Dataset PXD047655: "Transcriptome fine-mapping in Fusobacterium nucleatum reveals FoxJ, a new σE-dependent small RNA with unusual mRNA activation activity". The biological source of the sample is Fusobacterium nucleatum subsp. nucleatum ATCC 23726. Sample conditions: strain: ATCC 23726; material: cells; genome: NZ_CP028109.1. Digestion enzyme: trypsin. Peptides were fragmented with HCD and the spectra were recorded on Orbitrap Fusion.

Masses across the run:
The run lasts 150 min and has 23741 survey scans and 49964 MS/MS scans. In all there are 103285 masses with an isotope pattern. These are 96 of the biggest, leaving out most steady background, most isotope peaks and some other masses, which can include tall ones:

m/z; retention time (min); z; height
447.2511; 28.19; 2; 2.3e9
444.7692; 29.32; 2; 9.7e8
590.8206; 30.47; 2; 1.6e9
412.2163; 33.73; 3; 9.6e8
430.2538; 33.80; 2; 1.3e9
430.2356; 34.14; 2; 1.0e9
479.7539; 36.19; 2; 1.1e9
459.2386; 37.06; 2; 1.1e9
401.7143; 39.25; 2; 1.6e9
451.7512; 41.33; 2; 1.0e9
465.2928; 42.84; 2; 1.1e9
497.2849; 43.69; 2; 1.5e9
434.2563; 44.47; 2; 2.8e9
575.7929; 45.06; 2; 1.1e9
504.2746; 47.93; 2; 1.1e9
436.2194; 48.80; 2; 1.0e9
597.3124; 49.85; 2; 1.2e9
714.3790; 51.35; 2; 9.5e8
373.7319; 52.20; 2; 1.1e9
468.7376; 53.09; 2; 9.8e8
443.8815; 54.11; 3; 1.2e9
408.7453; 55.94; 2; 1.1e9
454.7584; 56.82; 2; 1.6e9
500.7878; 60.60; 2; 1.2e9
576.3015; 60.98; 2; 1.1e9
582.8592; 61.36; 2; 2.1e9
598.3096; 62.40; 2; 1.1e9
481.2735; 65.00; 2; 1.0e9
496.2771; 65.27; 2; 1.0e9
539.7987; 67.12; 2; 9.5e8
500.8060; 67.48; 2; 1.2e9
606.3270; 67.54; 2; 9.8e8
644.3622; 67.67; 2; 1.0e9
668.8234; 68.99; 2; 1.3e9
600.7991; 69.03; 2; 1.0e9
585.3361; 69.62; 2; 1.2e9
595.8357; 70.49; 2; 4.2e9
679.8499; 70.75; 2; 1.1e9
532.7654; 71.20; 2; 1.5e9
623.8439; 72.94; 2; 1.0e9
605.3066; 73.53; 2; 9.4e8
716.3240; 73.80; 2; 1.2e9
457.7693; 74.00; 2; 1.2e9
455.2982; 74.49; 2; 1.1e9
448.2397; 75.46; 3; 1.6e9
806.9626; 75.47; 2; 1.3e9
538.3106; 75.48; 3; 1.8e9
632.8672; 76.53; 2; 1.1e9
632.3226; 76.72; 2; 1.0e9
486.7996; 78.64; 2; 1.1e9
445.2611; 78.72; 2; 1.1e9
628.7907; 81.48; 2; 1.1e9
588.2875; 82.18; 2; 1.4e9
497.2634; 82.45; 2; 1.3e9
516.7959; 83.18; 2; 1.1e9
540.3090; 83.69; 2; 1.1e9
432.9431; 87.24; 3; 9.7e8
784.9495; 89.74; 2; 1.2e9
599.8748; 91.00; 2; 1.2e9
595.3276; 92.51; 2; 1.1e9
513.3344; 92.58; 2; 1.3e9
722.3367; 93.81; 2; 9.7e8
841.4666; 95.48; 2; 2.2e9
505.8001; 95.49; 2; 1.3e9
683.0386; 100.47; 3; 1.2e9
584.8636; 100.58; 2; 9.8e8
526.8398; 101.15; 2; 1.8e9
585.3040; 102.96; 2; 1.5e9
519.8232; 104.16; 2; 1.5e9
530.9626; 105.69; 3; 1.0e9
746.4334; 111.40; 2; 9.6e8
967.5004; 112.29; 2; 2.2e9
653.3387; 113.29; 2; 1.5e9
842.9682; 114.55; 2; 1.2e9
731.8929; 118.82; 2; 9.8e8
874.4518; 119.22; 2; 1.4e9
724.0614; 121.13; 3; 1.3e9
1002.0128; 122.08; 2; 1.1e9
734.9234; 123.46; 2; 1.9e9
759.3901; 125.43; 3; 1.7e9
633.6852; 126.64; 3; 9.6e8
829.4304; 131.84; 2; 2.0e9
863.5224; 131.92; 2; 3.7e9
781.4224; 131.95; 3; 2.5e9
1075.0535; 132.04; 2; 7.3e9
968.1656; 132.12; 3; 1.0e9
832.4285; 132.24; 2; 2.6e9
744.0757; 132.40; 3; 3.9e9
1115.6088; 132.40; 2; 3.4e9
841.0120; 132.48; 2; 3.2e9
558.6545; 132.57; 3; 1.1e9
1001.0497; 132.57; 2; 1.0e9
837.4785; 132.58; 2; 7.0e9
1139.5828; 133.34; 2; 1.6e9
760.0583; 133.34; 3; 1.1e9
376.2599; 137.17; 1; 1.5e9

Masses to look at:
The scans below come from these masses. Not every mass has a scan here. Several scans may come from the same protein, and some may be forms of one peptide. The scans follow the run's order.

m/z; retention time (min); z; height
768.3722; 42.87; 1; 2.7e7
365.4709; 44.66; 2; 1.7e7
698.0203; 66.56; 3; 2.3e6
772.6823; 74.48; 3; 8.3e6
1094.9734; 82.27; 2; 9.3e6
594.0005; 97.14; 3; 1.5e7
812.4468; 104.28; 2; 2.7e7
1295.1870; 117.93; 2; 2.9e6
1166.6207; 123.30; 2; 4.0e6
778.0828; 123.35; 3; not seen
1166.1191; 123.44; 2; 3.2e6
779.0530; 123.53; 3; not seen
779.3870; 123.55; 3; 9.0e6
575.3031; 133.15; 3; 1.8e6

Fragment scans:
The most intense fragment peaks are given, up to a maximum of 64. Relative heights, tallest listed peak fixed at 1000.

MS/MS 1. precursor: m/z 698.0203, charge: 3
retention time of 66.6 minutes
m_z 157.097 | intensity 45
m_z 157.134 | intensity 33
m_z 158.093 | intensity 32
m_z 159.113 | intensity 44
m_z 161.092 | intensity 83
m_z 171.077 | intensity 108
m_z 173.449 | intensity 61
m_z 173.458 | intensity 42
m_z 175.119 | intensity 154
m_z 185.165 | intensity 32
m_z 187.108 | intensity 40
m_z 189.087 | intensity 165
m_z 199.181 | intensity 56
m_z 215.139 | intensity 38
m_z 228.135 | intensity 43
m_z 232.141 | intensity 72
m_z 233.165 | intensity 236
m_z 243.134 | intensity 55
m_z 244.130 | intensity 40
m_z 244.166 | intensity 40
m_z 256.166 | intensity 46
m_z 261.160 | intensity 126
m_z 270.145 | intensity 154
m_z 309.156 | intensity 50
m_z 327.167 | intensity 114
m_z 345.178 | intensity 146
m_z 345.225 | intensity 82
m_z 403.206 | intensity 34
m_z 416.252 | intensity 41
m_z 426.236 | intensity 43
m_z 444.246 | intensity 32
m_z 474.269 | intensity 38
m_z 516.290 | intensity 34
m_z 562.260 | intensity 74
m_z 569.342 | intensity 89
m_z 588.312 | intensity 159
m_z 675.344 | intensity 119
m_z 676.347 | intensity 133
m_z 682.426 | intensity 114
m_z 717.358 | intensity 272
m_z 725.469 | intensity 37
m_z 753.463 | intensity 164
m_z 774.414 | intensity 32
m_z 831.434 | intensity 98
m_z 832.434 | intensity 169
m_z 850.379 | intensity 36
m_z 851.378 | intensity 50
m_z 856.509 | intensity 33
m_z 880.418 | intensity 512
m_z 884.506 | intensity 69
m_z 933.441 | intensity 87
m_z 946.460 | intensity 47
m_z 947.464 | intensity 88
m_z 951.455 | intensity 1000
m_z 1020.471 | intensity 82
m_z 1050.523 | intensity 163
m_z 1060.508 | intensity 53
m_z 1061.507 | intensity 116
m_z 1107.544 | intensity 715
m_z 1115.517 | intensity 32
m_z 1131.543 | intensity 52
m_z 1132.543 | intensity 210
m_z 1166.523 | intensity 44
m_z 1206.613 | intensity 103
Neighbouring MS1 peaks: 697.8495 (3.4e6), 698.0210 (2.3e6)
Assignment: VRDVVIAMSTSTDSNINNR
Certainty: 99%
Alternatives: none
From: Uridine phosphorylase (deoD, D5RD99)
Peak labels: {"158.093": "y1-NH3", "175.119": "y1", "403.206": "y3", "516.290": "y4", "569.342": "b5", "682.426": "b6", "725.469": "a7", "753.463": "b7", "856.509": "a8", "884.506": "b8", "933.441": "y8", "1020.471": "y9"}
Probable second peptide in the scan: TSVGVAYENELGR (2+, m/z 697.85): b2 189.087, y2 232.141, b4 345.178, y3 345.225, b5 444.246, y4 474.269, y5 588.312, y6 717.358, y7 880.418, y8 951.455, y9 1050.523, y10 1107.544, y11 1206.613

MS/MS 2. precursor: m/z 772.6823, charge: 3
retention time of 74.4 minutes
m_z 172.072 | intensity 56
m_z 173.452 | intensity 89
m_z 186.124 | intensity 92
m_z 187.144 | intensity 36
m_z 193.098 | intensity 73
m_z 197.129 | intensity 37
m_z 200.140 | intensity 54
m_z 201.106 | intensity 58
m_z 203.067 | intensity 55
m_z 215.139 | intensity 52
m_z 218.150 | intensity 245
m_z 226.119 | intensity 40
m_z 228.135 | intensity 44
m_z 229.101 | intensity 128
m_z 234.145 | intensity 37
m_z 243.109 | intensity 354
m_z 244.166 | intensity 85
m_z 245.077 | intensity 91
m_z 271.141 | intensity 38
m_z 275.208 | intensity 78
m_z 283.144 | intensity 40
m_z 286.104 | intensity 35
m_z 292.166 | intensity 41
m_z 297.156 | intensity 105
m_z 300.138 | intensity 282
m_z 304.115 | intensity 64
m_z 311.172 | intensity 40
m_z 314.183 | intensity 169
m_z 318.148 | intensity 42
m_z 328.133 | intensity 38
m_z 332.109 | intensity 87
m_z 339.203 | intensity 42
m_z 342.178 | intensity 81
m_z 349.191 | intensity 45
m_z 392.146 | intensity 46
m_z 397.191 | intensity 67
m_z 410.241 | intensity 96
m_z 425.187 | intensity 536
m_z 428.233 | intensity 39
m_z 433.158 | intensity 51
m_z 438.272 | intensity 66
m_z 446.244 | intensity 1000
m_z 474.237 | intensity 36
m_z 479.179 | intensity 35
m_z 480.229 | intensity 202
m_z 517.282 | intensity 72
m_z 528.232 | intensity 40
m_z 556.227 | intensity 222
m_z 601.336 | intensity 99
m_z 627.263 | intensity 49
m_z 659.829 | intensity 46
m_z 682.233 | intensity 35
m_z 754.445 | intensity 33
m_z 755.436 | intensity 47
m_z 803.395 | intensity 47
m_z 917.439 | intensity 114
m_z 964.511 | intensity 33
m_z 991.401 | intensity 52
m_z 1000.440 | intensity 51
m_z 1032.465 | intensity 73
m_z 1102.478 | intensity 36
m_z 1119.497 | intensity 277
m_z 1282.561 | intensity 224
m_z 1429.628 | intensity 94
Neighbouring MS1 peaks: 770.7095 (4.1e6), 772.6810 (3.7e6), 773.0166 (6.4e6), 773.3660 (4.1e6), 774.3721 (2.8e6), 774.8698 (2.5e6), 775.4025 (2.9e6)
Assignment: AGNVLTSDEFYSDNSDYYKK
Certainty: 99%
Alternatives: none
From: Uridine phosphorylase (deoD, D5RD99)
Peak labels: {"243.109": "b3", "271.141": "internal GNV", "275.208": "y2", "286.104": "internal TSD-H2O", "304.115": "internal TSD", "314.183": "a4", "332.109": "internal SDE", "342.178": "b4", "392.146": "internal DEF", "433.158": "internal TSDE", "438.272": "y3", "479.179": "internal SDEF", "601.336": "y4", "803.395": "y6", "917.439": "y7", "1032.465": "y8", "1102.478": "y9-NH3", "1119.497": "y9", "1282.561": "y10", "1429.628": "y11"}

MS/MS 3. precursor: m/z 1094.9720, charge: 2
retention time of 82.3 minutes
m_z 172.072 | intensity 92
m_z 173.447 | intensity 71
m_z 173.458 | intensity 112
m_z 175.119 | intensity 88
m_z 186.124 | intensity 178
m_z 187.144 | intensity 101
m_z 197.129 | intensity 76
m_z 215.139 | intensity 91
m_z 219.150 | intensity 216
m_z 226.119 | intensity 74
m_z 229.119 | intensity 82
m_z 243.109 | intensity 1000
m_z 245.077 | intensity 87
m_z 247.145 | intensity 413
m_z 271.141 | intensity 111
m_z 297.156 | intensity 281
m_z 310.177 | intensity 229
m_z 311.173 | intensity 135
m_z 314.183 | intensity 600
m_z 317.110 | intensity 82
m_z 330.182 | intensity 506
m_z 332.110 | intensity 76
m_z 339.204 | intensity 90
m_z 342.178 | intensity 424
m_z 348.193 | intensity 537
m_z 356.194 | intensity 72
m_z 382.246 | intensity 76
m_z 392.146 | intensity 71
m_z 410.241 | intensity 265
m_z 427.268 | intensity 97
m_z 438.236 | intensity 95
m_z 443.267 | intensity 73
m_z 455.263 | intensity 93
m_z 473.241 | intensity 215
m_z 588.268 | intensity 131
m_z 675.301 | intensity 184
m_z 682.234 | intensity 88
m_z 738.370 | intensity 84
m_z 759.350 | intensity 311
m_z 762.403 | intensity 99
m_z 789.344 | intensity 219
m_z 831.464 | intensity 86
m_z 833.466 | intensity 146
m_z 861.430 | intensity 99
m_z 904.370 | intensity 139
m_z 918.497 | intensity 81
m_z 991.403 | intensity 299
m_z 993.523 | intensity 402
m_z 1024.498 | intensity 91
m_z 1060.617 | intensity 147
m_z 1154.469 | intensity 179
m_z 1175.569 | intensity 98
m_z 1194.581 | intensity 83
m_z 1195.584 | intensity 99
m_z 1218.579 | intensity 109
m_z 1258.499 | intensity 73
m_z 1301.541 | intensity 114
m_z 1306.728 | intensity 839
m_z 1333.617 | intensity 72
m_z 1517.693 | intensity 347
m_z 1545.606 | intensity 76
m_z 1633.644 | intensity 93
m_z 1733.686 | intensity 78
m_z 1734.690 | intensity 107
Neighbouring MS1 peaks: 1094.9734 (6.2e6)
Assignment: AGNVLTSDEFYSDNSDYYK picked at isotope +1
Certainty: 99%
Alternatives: none
From: Uridine phosphorylase (deoD, D5RD99)
Peak labels: {"243.109": "b3", "271.141": "internal GNV", "310.177": "y2", "314.183": "a4", "317.110": "internal SDN", "332.110": "internal SDE", "342.178": "b4", "392.146": "internal DEF", "427.268": "a5", "438.236": "b5-NH3", "455.263": "b5", "473.241": "y3", "588.268": "y4", "675.301": "y5", "789.344": "y6", "904.370": "y7", "991.403": "y8", "1154.469": "y9", "1301.541": "y10", "1545.606": "y12", "1733.686": "y14", "1734.690": "y14 isotope"}

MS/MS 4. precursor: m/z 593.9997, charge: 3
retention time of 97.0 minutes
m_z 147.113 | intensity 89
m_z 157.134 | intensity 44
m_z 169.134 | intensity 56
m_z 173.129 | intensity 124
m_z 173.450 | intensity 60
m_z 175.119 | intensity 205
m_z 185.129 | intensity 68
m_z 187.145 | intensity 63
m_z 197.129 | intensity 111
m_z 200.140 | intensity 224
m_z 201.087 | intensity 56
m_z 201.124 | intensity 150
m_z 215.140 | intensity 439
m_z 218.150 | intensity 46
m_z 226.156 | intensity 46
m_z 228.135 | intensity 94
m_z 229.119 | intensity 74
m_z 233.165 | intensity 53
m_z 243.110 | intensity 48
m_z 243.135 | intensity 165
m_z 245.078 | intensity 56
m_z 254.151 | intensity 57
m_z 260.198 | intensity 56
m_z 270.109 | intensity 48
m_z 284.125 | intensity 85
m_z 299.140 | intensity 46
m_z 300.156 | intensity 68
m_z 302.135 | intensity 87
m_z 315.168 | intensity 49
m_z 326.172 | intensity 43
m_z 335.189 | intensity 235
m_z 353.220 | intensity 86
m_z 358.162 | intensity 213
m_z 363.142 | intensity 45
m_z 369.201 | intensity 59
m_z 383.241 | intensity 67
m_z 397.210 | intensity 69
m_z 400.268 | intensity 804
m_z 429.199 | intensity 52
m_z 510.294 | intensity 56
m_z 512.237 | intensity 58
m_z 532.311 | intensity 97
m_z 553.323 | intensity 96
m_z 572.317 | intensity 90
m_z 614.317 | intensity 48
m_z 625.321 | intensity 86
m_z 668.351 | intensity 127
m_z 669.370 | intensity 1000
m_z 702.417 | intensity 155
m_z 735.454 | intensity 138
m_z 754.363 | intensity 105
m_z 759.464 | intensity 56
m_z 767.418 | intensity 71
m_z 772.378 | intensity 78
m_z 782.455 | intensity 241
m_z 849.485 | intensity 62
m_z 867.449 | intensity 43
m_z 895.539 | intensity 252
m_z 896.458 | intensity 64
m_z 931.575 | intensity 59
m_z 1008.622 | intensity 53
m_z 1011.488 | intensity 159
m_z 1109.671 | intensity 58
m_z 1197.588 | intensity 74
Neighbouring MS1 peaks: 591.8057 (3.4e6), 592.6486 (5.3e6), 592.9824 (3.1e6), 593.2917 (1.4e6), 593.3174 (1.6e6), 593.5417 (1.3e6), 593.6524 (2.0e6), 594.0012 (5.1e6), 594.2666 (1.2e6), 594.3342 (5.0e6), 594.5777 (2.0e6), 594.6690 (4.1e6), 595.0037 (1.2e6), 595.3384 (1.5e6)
Assignment: LEDIAETILLPGDPKR
Certainty: 99%
Alternatives: none
From: Uridine phosphorylase (deoD, D5RD99)
Peak labels: {"157.134": "internal IA-CO", "175.119": "y1", "185.129": "internal IA", "201.087": "internal AE", "201.124": "internal DI-CO", "215.140": "a2", "226.156": "internal PK", "229.119": "internal DI", "243.135": "b2", "245.078": "internal ED", "270.109": "internal PGD", "284.125": "internal AET-H2O", "302.135": "internal AET", "335.189": "y6++", "358.162": "b3", "383.241": "y3-NH3", "400.268": "y3", "429.199": "internal EDIA", "572.317": "y5", "669.370": "y6", "754.363": "b7-H2O", "772.378": "b7", "782.455": "y7", "867.449": "b8-H2O", "895.539": "y8", "1008.622": "y9", "1109.671": "y10"}
Probable second peptide in the scan: EIGVIASVDEVDAIGHR (3+, m/z 593.98): b3 300.156, y3 369.201, y5 553.323, y6 668.351, y7 767.418, y8 896.458, y9 1011.488, y11 1197.588

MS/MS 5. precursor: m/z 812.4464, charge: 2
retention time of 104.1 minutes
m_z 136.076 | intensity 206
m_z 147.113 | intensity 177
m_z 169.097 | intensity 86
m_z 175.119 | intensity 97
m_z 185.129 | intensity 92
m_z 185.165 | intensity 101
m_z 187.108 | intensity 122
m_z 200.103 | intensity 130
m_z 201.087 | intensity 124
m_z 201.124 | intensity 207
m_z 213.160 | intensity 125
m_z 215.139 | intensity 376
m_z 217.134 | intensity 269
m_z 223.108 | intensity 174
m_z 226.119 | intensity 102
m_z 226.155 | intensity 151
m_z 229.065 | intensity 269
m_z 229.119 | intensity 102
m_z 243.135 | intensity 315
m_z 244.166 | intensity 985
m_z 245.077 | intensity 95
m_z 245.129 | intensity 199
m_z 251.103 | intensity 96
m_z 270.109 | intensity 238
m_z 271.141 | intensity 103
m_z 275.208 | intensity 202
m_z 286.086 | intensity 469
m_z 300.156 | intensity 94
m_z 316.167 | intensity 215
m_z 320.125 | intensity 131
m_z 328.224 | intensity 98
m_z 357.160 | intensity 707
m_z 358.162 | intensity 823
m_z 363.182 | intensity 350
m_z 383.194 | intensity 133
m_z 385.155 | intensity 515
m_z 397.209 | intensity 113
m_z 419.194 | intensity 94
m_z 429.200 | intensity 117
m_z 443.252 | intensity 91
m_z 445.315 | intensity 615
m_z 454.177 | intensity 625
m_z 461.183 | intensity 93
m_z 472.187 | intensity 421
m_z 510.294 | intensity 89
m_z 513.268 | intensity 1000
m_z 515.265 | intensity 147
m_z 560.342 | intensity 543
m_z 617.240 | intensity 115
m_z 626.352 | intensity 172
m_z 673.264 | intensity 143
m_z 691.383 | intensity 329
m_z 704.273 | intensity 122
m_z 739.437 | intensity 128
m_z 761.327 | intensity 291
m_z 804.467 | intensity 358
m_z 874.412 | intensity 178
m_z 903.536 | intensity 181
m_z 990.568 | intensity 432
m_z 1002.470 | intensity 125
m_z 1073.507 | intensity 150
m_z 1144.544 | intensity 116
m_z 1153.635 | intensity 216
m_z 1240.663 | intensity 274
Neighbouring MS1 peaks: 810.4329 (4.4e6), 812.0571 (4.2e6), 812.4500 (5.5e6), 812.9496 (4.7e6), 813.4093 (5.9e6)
Compared with scan 4, this peptide measures about 156.10 Da lighter. Shared peaks include scan 4's b2 and b3. Shifted by that mass: that scan's y3 to 244.166 (y2 here), y6 to 513.268 (y5 here), y7 to 626.352 (y6 here), y8 to 739.437 (y7 here).
Assignment: LEDIAETILLPGDPK
Certainty: 99%
Alternatives: none
From: Uridine phosphorylase (deoD, D5RD99)
Peak labels: {"147.113": "y1", "215.139": "a2", "226.155": "y2-H2O", "243.135": "b2", "244.166": "y2", "270.109": "internal PGD", "300.156": "internal DIA", "328.224": "internal TIL", "358.162": "b3", "383.194": "internal LPGD", "429.200": "internal EDIA", "513.268": "y5", "626.352": "y6", "691.383": "y13++", "739.437": "y7"}

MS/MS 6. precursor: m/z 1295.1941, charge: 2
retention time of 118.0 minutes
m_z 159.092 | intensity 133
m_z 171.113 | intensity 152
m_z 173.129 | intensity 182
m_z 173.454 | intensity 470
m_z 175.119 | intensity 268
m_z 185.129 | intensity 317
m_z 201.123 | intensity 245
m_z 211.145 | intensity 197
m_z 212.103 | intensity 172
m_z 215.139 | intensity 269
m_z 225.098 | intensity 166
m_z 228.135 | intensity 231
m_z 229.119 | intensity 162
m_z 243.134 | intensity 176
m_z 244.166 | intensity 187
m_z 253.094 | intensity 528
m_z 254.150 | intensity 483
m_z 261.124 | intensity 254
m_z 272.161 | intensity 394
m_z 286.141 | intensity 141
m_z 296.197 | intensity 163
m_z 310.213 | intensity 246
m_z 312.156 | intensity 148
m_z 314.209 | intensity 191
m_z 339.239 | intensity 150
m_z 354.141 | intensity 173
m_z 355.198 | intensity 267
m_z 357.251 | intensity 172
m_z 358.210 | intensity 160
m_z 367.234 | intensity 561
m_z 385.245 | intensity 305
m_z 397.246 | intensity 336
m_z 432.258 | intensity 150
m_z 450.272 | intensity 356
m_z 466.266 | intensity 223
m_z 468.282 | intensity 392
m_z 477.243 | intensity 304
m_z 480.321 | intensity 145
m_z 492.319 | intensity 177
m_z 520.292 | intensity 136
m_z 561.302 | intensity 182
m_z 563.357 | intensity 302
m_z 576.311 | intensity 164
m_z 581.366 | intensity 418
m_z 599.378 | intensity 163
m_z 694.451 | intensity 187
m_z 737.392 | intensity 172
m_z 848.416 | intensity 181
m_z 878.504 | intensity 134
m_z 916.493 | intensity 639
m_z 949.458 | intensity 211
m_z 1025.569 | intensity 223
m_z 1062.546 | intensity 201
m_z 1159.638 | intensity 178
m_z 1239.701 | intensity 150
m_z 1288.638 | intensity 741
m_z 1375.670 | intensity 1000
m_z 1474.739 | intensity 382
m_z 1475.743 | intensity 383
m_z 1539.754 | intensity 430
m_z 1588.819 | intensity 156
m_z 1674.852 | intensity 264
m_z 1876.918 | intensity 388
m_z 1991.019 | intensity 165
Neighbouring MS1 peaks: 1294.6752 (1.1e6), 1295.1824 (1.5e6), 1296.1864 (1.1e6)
Assignment: ALSILTISDSLVSPEITSAEEREK picked at isotope +1
Certainty: 99%
Alternatives: none
From: Uridine phosphorylase (deoD, D5RD99)
Peak labels: {"185.129": "b2", "244.166": "a3", "254.150": "b3-H2O", "272.161": "b3", "296.197": "internal LSI-H2O", "314.209": "internal LSI", "357.251": "a4", "367.234": "b4-H2O", "385.245": "b4", "397.246": "internal LVSP", "432.258": "y3", "480.321": "b5-H2O", "561.302": "y4", "581.366": "b6-H2O", "599.378": "b6", "694.451": "b7-H2O", "848.416": "y7", "949.458": "y8", "1062.546": "y9", "1288.638": "y11", "1375.670": "y12", "1474.739": "y13", "1475.743": "y13 isotope", "1674.852": "y15", "1876.918": "y17"}

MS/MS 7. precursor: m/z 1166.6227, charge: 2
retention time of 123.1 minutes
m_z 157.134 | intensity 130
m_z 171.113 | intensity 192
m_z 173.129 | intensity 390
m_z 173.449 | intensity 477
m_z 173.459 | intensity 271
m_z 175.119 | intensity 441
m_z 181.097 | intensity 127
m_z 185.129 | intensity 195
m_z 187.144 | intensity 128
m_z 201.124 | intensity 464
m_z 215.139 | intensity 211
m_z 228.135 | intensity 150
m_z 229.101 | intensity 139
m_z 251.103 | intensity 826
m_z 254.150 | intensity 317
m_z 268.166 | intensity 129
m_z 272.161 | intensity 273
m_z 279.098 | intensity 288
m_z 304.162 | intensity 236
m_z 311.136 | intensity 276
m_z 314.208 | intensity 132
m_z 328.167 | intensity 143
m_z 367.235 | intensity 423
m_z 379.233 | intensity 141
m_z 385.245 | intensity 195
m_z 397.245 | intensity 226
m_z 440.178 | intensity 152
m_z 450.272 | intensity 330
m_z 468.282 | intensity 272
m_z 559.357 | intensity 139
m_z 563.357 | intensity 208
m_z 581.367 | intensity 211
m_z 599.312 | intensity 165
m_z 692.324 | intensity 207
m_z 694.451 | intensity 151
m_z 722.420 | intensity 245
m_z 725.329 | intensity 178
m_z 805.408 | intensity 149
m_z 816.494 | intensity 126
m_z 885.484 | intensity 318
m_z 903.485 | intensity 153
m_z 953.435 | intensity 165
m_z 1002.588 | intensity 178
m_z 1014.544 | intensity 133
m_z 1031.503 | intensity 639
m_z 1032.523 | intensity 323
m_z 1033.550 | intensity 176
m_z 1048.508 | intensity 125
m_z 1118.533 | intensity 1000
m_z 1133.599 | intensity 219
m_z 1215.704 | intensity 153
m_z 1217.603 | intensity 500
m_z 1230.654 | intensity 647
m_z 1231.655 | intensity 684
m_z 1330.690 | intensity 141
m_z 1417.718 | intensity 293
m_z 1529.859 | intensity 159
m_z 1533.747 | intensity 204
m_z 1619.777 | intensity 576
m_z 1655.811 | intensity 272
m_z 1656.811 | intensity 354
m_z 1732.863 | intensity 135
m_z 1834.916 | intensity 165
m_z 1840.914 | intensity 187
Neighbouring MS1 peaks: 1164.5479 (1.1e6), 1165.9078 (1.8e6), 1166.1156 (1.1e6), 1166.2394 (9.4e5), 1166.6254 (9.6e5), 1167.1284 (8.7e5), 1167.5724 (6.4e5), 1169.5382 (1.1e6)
Assignment: ALSILTISDSLVSPEITSAEER picked at isotope +1
Certainty: 99%
Alternatives: none
From: Uridine phosphorylase (deoD, D5RD99)
Peak labels: {"157.134": "a2", "175.119": "y1", "185.129": "b2", "254.150": "b3-H2O", "272.161": "b3", "304.162": "y2", "314.208": "internal LSI", "367.235": "b4-H2O", "385.245": "b4", "397.245": "internal LVSP", "581.367": "b6-H2O", "692.324": "y6", "694.451": "b7-H2O", "805.408": "y7", "1031.503": "y9", "1118.533": "y10", "1217.603": "y11", "1330.690": "y12", "1417.718": "y13", "1619.777": "y15", "1732.863": "y16"}

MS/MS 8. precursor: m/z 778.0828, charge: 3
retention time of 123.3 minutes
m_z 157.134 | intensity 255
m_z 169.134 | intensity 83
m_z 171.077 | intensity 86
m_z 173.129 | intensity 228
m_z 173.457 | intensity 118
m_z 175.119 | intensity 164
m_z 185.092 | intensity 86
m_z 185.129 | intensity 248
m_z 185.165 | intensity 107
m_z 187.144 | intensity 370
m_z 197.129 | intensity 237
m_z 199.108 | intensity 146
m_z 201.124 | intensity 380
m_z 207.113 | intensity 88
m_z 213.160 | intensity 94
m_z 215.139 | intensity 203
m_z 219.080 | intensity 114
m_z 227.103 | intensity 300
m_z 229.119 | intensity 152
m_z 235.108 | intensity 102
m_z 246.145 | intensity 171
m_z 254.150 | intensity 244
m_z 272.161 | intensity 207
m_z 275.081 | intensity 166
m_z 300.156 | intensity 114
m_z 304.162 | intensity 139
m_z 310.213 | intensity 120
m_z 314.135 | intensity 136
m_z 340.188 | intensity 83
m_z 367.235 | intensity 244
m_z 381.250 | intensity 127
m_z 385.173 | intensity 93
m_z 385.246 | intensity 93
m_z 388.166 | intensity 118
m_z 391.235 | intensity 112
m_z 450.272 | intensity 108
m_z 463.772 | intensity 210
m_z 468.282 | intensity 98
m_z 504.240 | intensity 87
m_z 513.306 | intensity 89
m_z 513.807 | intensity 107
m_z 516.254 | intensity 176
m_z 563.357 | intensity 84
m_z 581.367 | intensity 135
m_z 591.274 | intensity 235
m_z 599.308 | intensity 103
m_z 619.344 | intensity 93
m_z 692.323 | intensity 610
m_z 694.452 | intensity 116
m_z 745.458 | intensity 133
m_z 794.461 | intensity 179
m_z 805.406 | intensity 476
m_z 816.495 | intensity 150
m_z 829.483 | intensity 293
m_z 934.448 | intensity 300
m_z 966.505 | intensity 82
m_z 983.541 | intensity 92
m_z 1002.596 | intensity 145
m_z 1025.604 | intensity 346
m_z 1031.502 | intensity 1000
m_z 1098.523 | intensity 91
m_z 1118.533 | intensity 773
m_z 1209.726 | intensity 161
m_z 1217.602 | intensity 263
Assignment: ALSILTISDSLVSPEITSAEER picked at isotope +1
Certainty: 99%
Alternatives: none
From: Uridine phosphorylase (deoD, D5RD99)
Peak labels: {"157.134": "a2", "173.129": "internal LS-CO", "175.119": "y1", "185.092": "internal SP", "185.129": "b2", "185.165": "internal LV-CO", "187.144": "internal LT-CO", "197.129": "internal LT-H2O", "199.108": "internal PE-CO", "201.124": "internal LS", "213.160": "internal LV", "215.139": "internal LT", "227.103": "internal PE", "254.150": "b3-H2O", "272.161": "b3", "304.162": "y2", "314.135": "internal SPE", "340.188": "internal PEI", "367.235": "b4-H2O", "385.246": "b4", "504.240": "y4", "516.254": "y9++", "581.367": "b6-H2O", "591.274": "y5", "599.308": "internal PEITSA", "692.323": "y6", "694.452": "b7-H2O", "805.406": "y7", "934.448": "y8", "983.541": "b10-H2O", "1031.502": "y9", "1118.533": "y10", "1217.602": "y11"}

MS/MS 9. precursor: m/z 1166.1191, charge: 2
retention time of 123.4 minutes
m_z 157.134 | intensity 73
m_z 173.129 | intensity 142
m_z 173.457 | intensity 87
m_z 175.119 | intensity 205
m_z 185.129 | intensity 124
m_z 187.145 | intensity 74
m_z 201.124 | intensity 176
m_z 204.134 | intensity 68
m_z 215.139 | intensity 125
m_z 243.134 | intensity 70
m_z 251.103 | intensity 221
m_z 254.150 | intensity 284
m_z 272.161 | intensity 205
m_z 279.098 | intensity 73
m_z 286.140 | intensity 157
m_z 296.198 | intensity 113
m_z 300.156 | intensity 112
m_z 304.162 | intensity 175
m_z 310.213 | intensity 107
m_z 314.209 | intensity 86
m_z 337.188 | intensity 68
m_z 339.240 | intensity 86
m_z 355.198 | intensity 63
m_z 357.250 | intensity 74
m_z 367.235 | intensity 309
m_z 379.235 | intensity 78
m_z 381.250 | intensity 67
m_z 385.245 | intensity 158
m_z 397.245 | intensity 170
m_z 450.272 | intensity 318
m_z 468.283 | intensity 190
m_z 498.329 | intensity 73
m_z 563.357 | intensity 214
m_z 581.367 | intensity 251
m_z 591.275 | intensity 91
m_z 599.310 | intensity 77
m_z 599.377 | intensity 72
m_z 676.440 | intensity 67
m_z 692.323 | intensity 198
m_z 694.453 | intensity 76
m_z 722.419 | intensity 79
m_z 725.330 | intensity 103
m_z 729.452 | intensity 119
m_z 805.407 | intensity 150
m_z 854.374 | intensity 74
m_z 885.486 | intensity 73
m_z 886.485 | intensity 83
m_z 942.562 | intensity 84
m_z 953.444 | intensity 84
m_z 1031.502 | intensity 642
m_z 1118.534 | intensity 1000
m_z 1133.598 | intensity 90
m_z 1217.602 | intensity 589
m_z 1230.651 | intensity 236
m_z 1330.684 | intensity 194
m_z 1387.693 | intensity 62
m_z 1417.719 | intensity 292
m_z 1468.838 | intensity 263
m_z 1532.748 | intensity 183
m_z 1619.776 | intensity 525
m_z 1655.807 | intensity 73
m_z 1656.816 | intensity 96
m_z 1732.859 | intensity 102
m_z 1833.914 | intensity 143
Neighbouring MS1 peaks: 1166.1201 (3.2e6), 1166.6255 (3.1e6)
Assignment: ALSILTISDSLVSPEITSAEER
Certainty: 99%
Alternatives: none
From: Uridine phosphorylase (deoD, D5RD99)
Peak labels: {"157.134": "a2", "173.129": "internal LS-CO", "175.119": "y1", "185.129": "b2", "187.145": "internal LT-CO", "201.124": "internal LS", "215.139": "internal LT", "243.134": "internal EI", "254.150": "b3-H2O", "272.161": "b3", "296.198": "internal LSI-H2O", "304.162": "y2", "314.209": "internal LSI", "357.250": "a4", "367.235": "b4-H2O", "385.245": "b4", "397.245": "internal LVSP", "498.329": "b5", "581.367": "b6-H2O", "591.275": "y5", "599.377": "b6", "692.323": "y6", "694.453": "b7-H2O", "805.407": "y7", "1031.502": "y9", "1118.534": "y10", "1217.602": "y11", "1330.684": "y12", "1417.719": "y13", "1532.748": "y14", "1619.776": "y15", "1732.859": "y16", "1833.914": "y17"}

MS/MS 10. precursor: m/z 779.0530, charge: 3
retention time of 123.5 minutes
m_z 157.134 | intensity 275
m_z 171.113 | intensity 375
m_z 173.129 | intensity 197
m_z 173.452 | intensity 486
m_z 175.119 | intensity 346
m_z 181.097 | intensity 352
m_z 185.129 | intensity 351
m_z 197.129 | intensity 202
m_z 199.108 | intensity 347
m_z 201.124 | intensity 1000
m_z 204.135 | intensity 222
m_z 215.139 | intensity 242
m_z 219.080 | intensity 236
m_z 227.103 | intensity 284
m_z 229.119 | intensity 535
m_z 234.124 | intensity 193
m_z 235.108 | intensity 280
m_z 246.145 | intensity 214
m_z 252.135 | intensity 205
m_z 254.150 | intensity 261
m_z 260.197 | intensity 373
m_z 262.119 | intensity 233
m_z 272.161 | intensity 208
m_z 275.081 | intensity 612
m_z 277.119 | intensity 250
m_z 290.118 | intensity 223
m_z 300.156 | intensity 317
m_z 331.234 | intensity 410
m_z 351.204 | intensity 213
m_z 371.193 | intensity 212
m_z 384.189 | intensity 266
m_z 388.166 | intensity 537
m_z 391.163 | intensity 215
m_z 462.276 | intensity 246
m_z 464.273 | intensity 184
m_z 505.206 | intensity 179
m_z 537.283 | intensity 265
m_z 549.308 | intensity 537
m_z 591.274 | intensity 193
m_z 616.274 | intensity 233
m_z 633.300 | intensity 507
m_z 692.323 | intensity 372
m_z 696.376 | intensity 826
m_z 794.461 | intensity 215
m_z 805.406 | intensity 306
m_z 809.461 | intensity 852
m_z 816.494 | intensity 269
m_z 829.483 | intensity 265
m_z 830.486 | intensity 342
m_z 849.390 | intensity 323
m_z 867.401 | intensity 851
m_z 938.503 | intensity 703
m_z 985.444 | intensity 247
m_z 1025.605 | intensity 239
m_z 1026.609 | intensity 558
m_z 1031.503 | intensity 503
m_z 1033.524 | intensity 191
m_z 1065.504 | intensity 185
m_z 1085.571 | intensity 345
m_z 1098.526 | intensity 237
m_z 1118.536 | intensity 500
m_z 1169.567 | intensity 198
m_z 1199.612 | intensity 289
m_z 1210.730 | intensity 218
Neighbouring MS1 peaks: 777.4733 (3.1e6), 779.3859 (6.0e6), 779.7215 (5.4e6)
Assignment: KFN[+0.9840]GANFSPTANFELFSMALK
Certainty: 80%
Alternatives: KFNGAN[+0.9840]FSPTANFELFSMALK [15%]
The fragments leave the site open.
From: Uridine phosphorylase (deoD, D5RD99)
Peak labels for the leading candidate: {"260.197": "y2", "290.118": "internal SMA", "331.234": "y3", "384.189": "internal PTAN", "391.163": "internal NFE", "462.276": "y4", "549.308": "y5", "616.274": "b6-NH3", "633.300": "b6", "696.376": "y6", "809.461": "y7", "849.390": "b8-H2O", "867.401": "b8", "938.503": "y8", "1065.504": "b10", "1085.571": "y9", "1118.536": "b11-H2O", "1199.612": "y10"}

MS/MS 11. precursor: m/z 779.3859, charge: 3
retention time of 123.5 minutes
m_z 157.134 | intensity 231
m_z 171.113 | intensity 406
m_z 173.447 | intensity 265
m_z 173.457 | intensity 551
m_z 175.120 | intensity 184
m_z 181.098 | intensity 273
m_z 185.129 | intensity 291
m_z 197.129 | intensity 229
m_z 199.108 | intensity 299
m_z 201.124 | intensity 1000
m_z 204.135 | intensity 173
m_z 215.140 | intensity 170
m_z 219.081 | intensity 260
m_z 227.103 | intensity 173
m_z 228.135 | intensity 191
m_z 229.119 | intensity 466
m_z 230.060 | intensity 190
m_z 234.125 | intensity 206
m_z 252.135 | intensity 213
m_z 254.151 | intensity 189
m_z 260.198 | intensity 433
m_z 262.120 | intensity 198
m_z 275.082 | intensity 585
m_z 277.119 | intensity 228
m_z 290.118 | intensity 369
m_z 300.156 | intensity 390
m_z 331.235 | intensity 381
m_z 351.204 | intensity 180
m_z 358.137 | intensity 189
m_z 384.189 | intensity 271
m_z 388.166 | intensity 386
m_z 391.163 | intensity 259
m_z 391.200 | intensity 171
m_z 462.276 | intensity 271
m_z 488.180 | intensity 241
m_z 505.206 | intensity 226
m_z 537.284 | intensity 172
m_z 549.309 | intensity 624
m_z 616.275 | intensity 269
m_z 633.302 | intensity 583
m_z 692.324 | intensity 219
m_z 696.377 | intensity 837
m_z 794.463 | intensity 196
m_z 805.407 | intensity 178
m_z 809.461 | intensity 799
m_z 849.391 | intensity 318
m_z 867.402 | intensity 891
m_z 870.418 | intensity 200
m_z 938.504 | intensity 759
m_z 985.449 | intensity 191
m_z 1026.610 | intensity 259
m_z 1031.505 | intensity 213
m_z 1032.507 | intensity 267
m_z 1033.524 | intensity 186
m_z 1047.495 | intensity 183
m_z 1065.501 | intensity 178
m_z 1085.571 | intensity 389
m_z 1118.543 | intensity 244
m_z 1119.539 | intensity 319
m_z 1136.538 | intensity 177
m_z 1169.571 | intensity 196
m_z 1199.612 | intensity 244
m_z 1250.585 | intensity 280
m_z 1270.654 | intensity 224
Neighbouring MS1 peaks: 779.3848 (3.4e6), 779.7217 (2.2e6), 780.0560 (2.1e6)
Assignment: KFN[+0.9840]GANFSPTANFELFSMALK picked at isotope +1
Certainty: 85%
Alternatives: something else [15%]
From: Uridine phosphorylase (deoD, D5RD99)
Peak labels: {"157.134": "internal AL-CO", "171.113": "internal PT-CO", "181.098": "internal PT-H2O", "185.129": "internal AL", "199.108": "internal PT", "219.081": "internal SM", "234.125": "internal NF-CO", "260.198": "y2", "262.120": "internal NF", "277.119": "internal FE", "290.118": "internal SMA", "331.235": "y3", "358.137": "internal N[+0.9840]GAN", "384.189": "internal PTAN", "391.163": "internal NFE", "391.200": "b3", "462.276": "y4", "549.309": "y5", "616.275": "b6-NH3", "633.302": "b6", "696.377": "y6", "809.461": "y7", "849.391": "b8-H2O", "867.402": "b8", "938.504": "y8", "1047.495": "b10-H2O", "1065.501": "b10", "1085.571": "y9", "1136.538": "b11", "1199.612": "y10", "1250.585": "b12", "1270.654": "y11"}

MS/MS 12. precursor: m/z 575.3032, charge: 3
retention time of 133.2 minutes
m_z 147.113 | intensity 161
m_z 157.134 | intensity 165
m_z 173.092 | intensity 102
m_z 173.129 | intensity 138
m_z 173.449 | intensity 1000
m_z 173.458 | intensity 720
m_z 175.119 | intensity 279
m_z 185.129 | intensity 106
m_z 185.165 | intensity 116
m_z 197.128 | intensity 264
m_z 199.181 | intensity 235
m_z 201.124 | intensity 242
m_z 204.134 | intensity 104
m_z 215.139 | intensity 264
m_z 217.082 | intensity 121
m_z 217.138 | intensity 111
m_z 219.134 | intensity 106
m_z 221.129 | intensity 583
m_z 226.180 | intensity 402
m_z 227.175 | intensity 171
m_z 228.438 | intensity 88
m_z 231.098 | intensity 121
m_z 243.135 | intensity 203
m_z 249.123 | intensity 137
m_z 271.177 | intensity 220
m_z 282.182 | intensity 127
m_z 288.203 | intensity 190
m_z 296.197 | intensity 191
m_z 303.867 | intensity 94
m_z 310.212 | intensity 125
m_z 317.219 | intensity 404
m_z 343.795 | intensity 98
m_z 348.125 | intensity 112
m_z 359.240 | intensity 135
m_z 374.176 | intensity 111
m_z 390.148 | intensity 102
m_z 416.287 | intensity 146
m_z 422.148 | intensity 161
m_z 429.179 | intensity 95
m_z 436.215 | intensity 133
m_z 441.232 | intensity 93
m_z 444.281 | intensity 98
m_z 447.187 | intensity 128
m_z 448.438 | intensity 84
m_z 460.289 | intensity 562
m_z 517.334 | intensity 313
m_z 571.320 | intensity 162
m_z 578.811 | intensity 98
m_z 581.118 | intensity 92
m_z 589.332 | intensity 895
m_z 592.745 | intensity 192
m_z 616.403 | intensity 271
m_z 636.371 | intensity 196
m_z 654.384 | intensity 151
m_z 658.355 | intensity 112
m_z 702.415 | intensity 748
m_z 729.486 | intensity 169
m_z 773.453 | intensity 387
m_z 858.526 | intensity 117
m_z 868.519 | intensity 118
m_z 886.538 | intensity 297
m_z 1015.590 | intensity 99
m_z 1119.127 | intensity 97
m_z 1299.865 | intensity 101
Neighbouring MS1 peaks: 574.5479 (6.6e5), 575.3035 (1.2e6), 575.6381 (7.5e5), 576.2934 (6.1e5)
Assignment: TFSEMIELALETAIR
Certainty: 99%
Alternatives: none
From: Uridine phosphorylase (deoD, D5RD99)
Peak labels: {"175.119": "y1", "221.129": "a2", "249.123": "b2", "271.177": "y2-NH3", "288.203": "y2", "348.125": "internal SEM", "359.240": "y3", "374.176": "internal EMI", "447.187": "b4-H2O", "460.289": "y4", "571.320": "y5-H2O", "589.332": "y5", "702.415": "y6", "773.453": "y7", "868.519": "y8-H2O", "886.538": "y8"}

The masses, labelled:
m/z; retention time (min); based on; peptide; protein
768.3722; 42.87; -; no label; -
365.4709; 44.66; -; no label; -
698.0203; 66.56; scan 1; VRDVVIAMSTSTDSNINNR; deoD
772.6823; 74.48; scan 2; AGNVLTSDEFYSDNSDYYKK; deoD
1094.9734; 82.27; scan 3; AGNVLTSDEFYSDNSDYYK picked at isotope +1; deoD
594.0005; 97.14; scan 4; LEDIAETILLPGDPKR; deoD
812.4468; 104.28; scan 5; LEDIAETILLPGDPK; deoD
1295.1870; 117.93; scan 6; ALSILTISDSLVSPEITSAEEREK picked at isotope +1; deoD
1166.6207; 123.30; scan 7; ALSILTISDSLVSPEITSAEER picked at isotope +1; deoD
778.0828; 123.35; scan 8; ALSILTISDSLVSPEITSAEER picked at isotope +1; deoD
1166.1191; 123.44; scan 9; ALSILTISDSLVSPEITSAEER; deoD
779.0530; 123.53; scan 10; KFN[+0.9840]GANFSPTANFELFSMALK (site uncertain); deoD
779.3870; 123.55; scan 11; KFN[+0.9840]GANFSPTANFELFSMALK picked at isotope +1; deoD
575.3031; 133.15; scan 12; TFSEMIELALETAIR; deoD

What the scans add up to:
- Scans 1, 2, 3, 4, 5, 6, 7, 8, 9, 10, 11 and 12: 9 peptides of Uridine phosphorylase (deoD, D5RD99). These scans cover residues 15-30, 106-145, 156-175 and 202-240 of its 241 residues.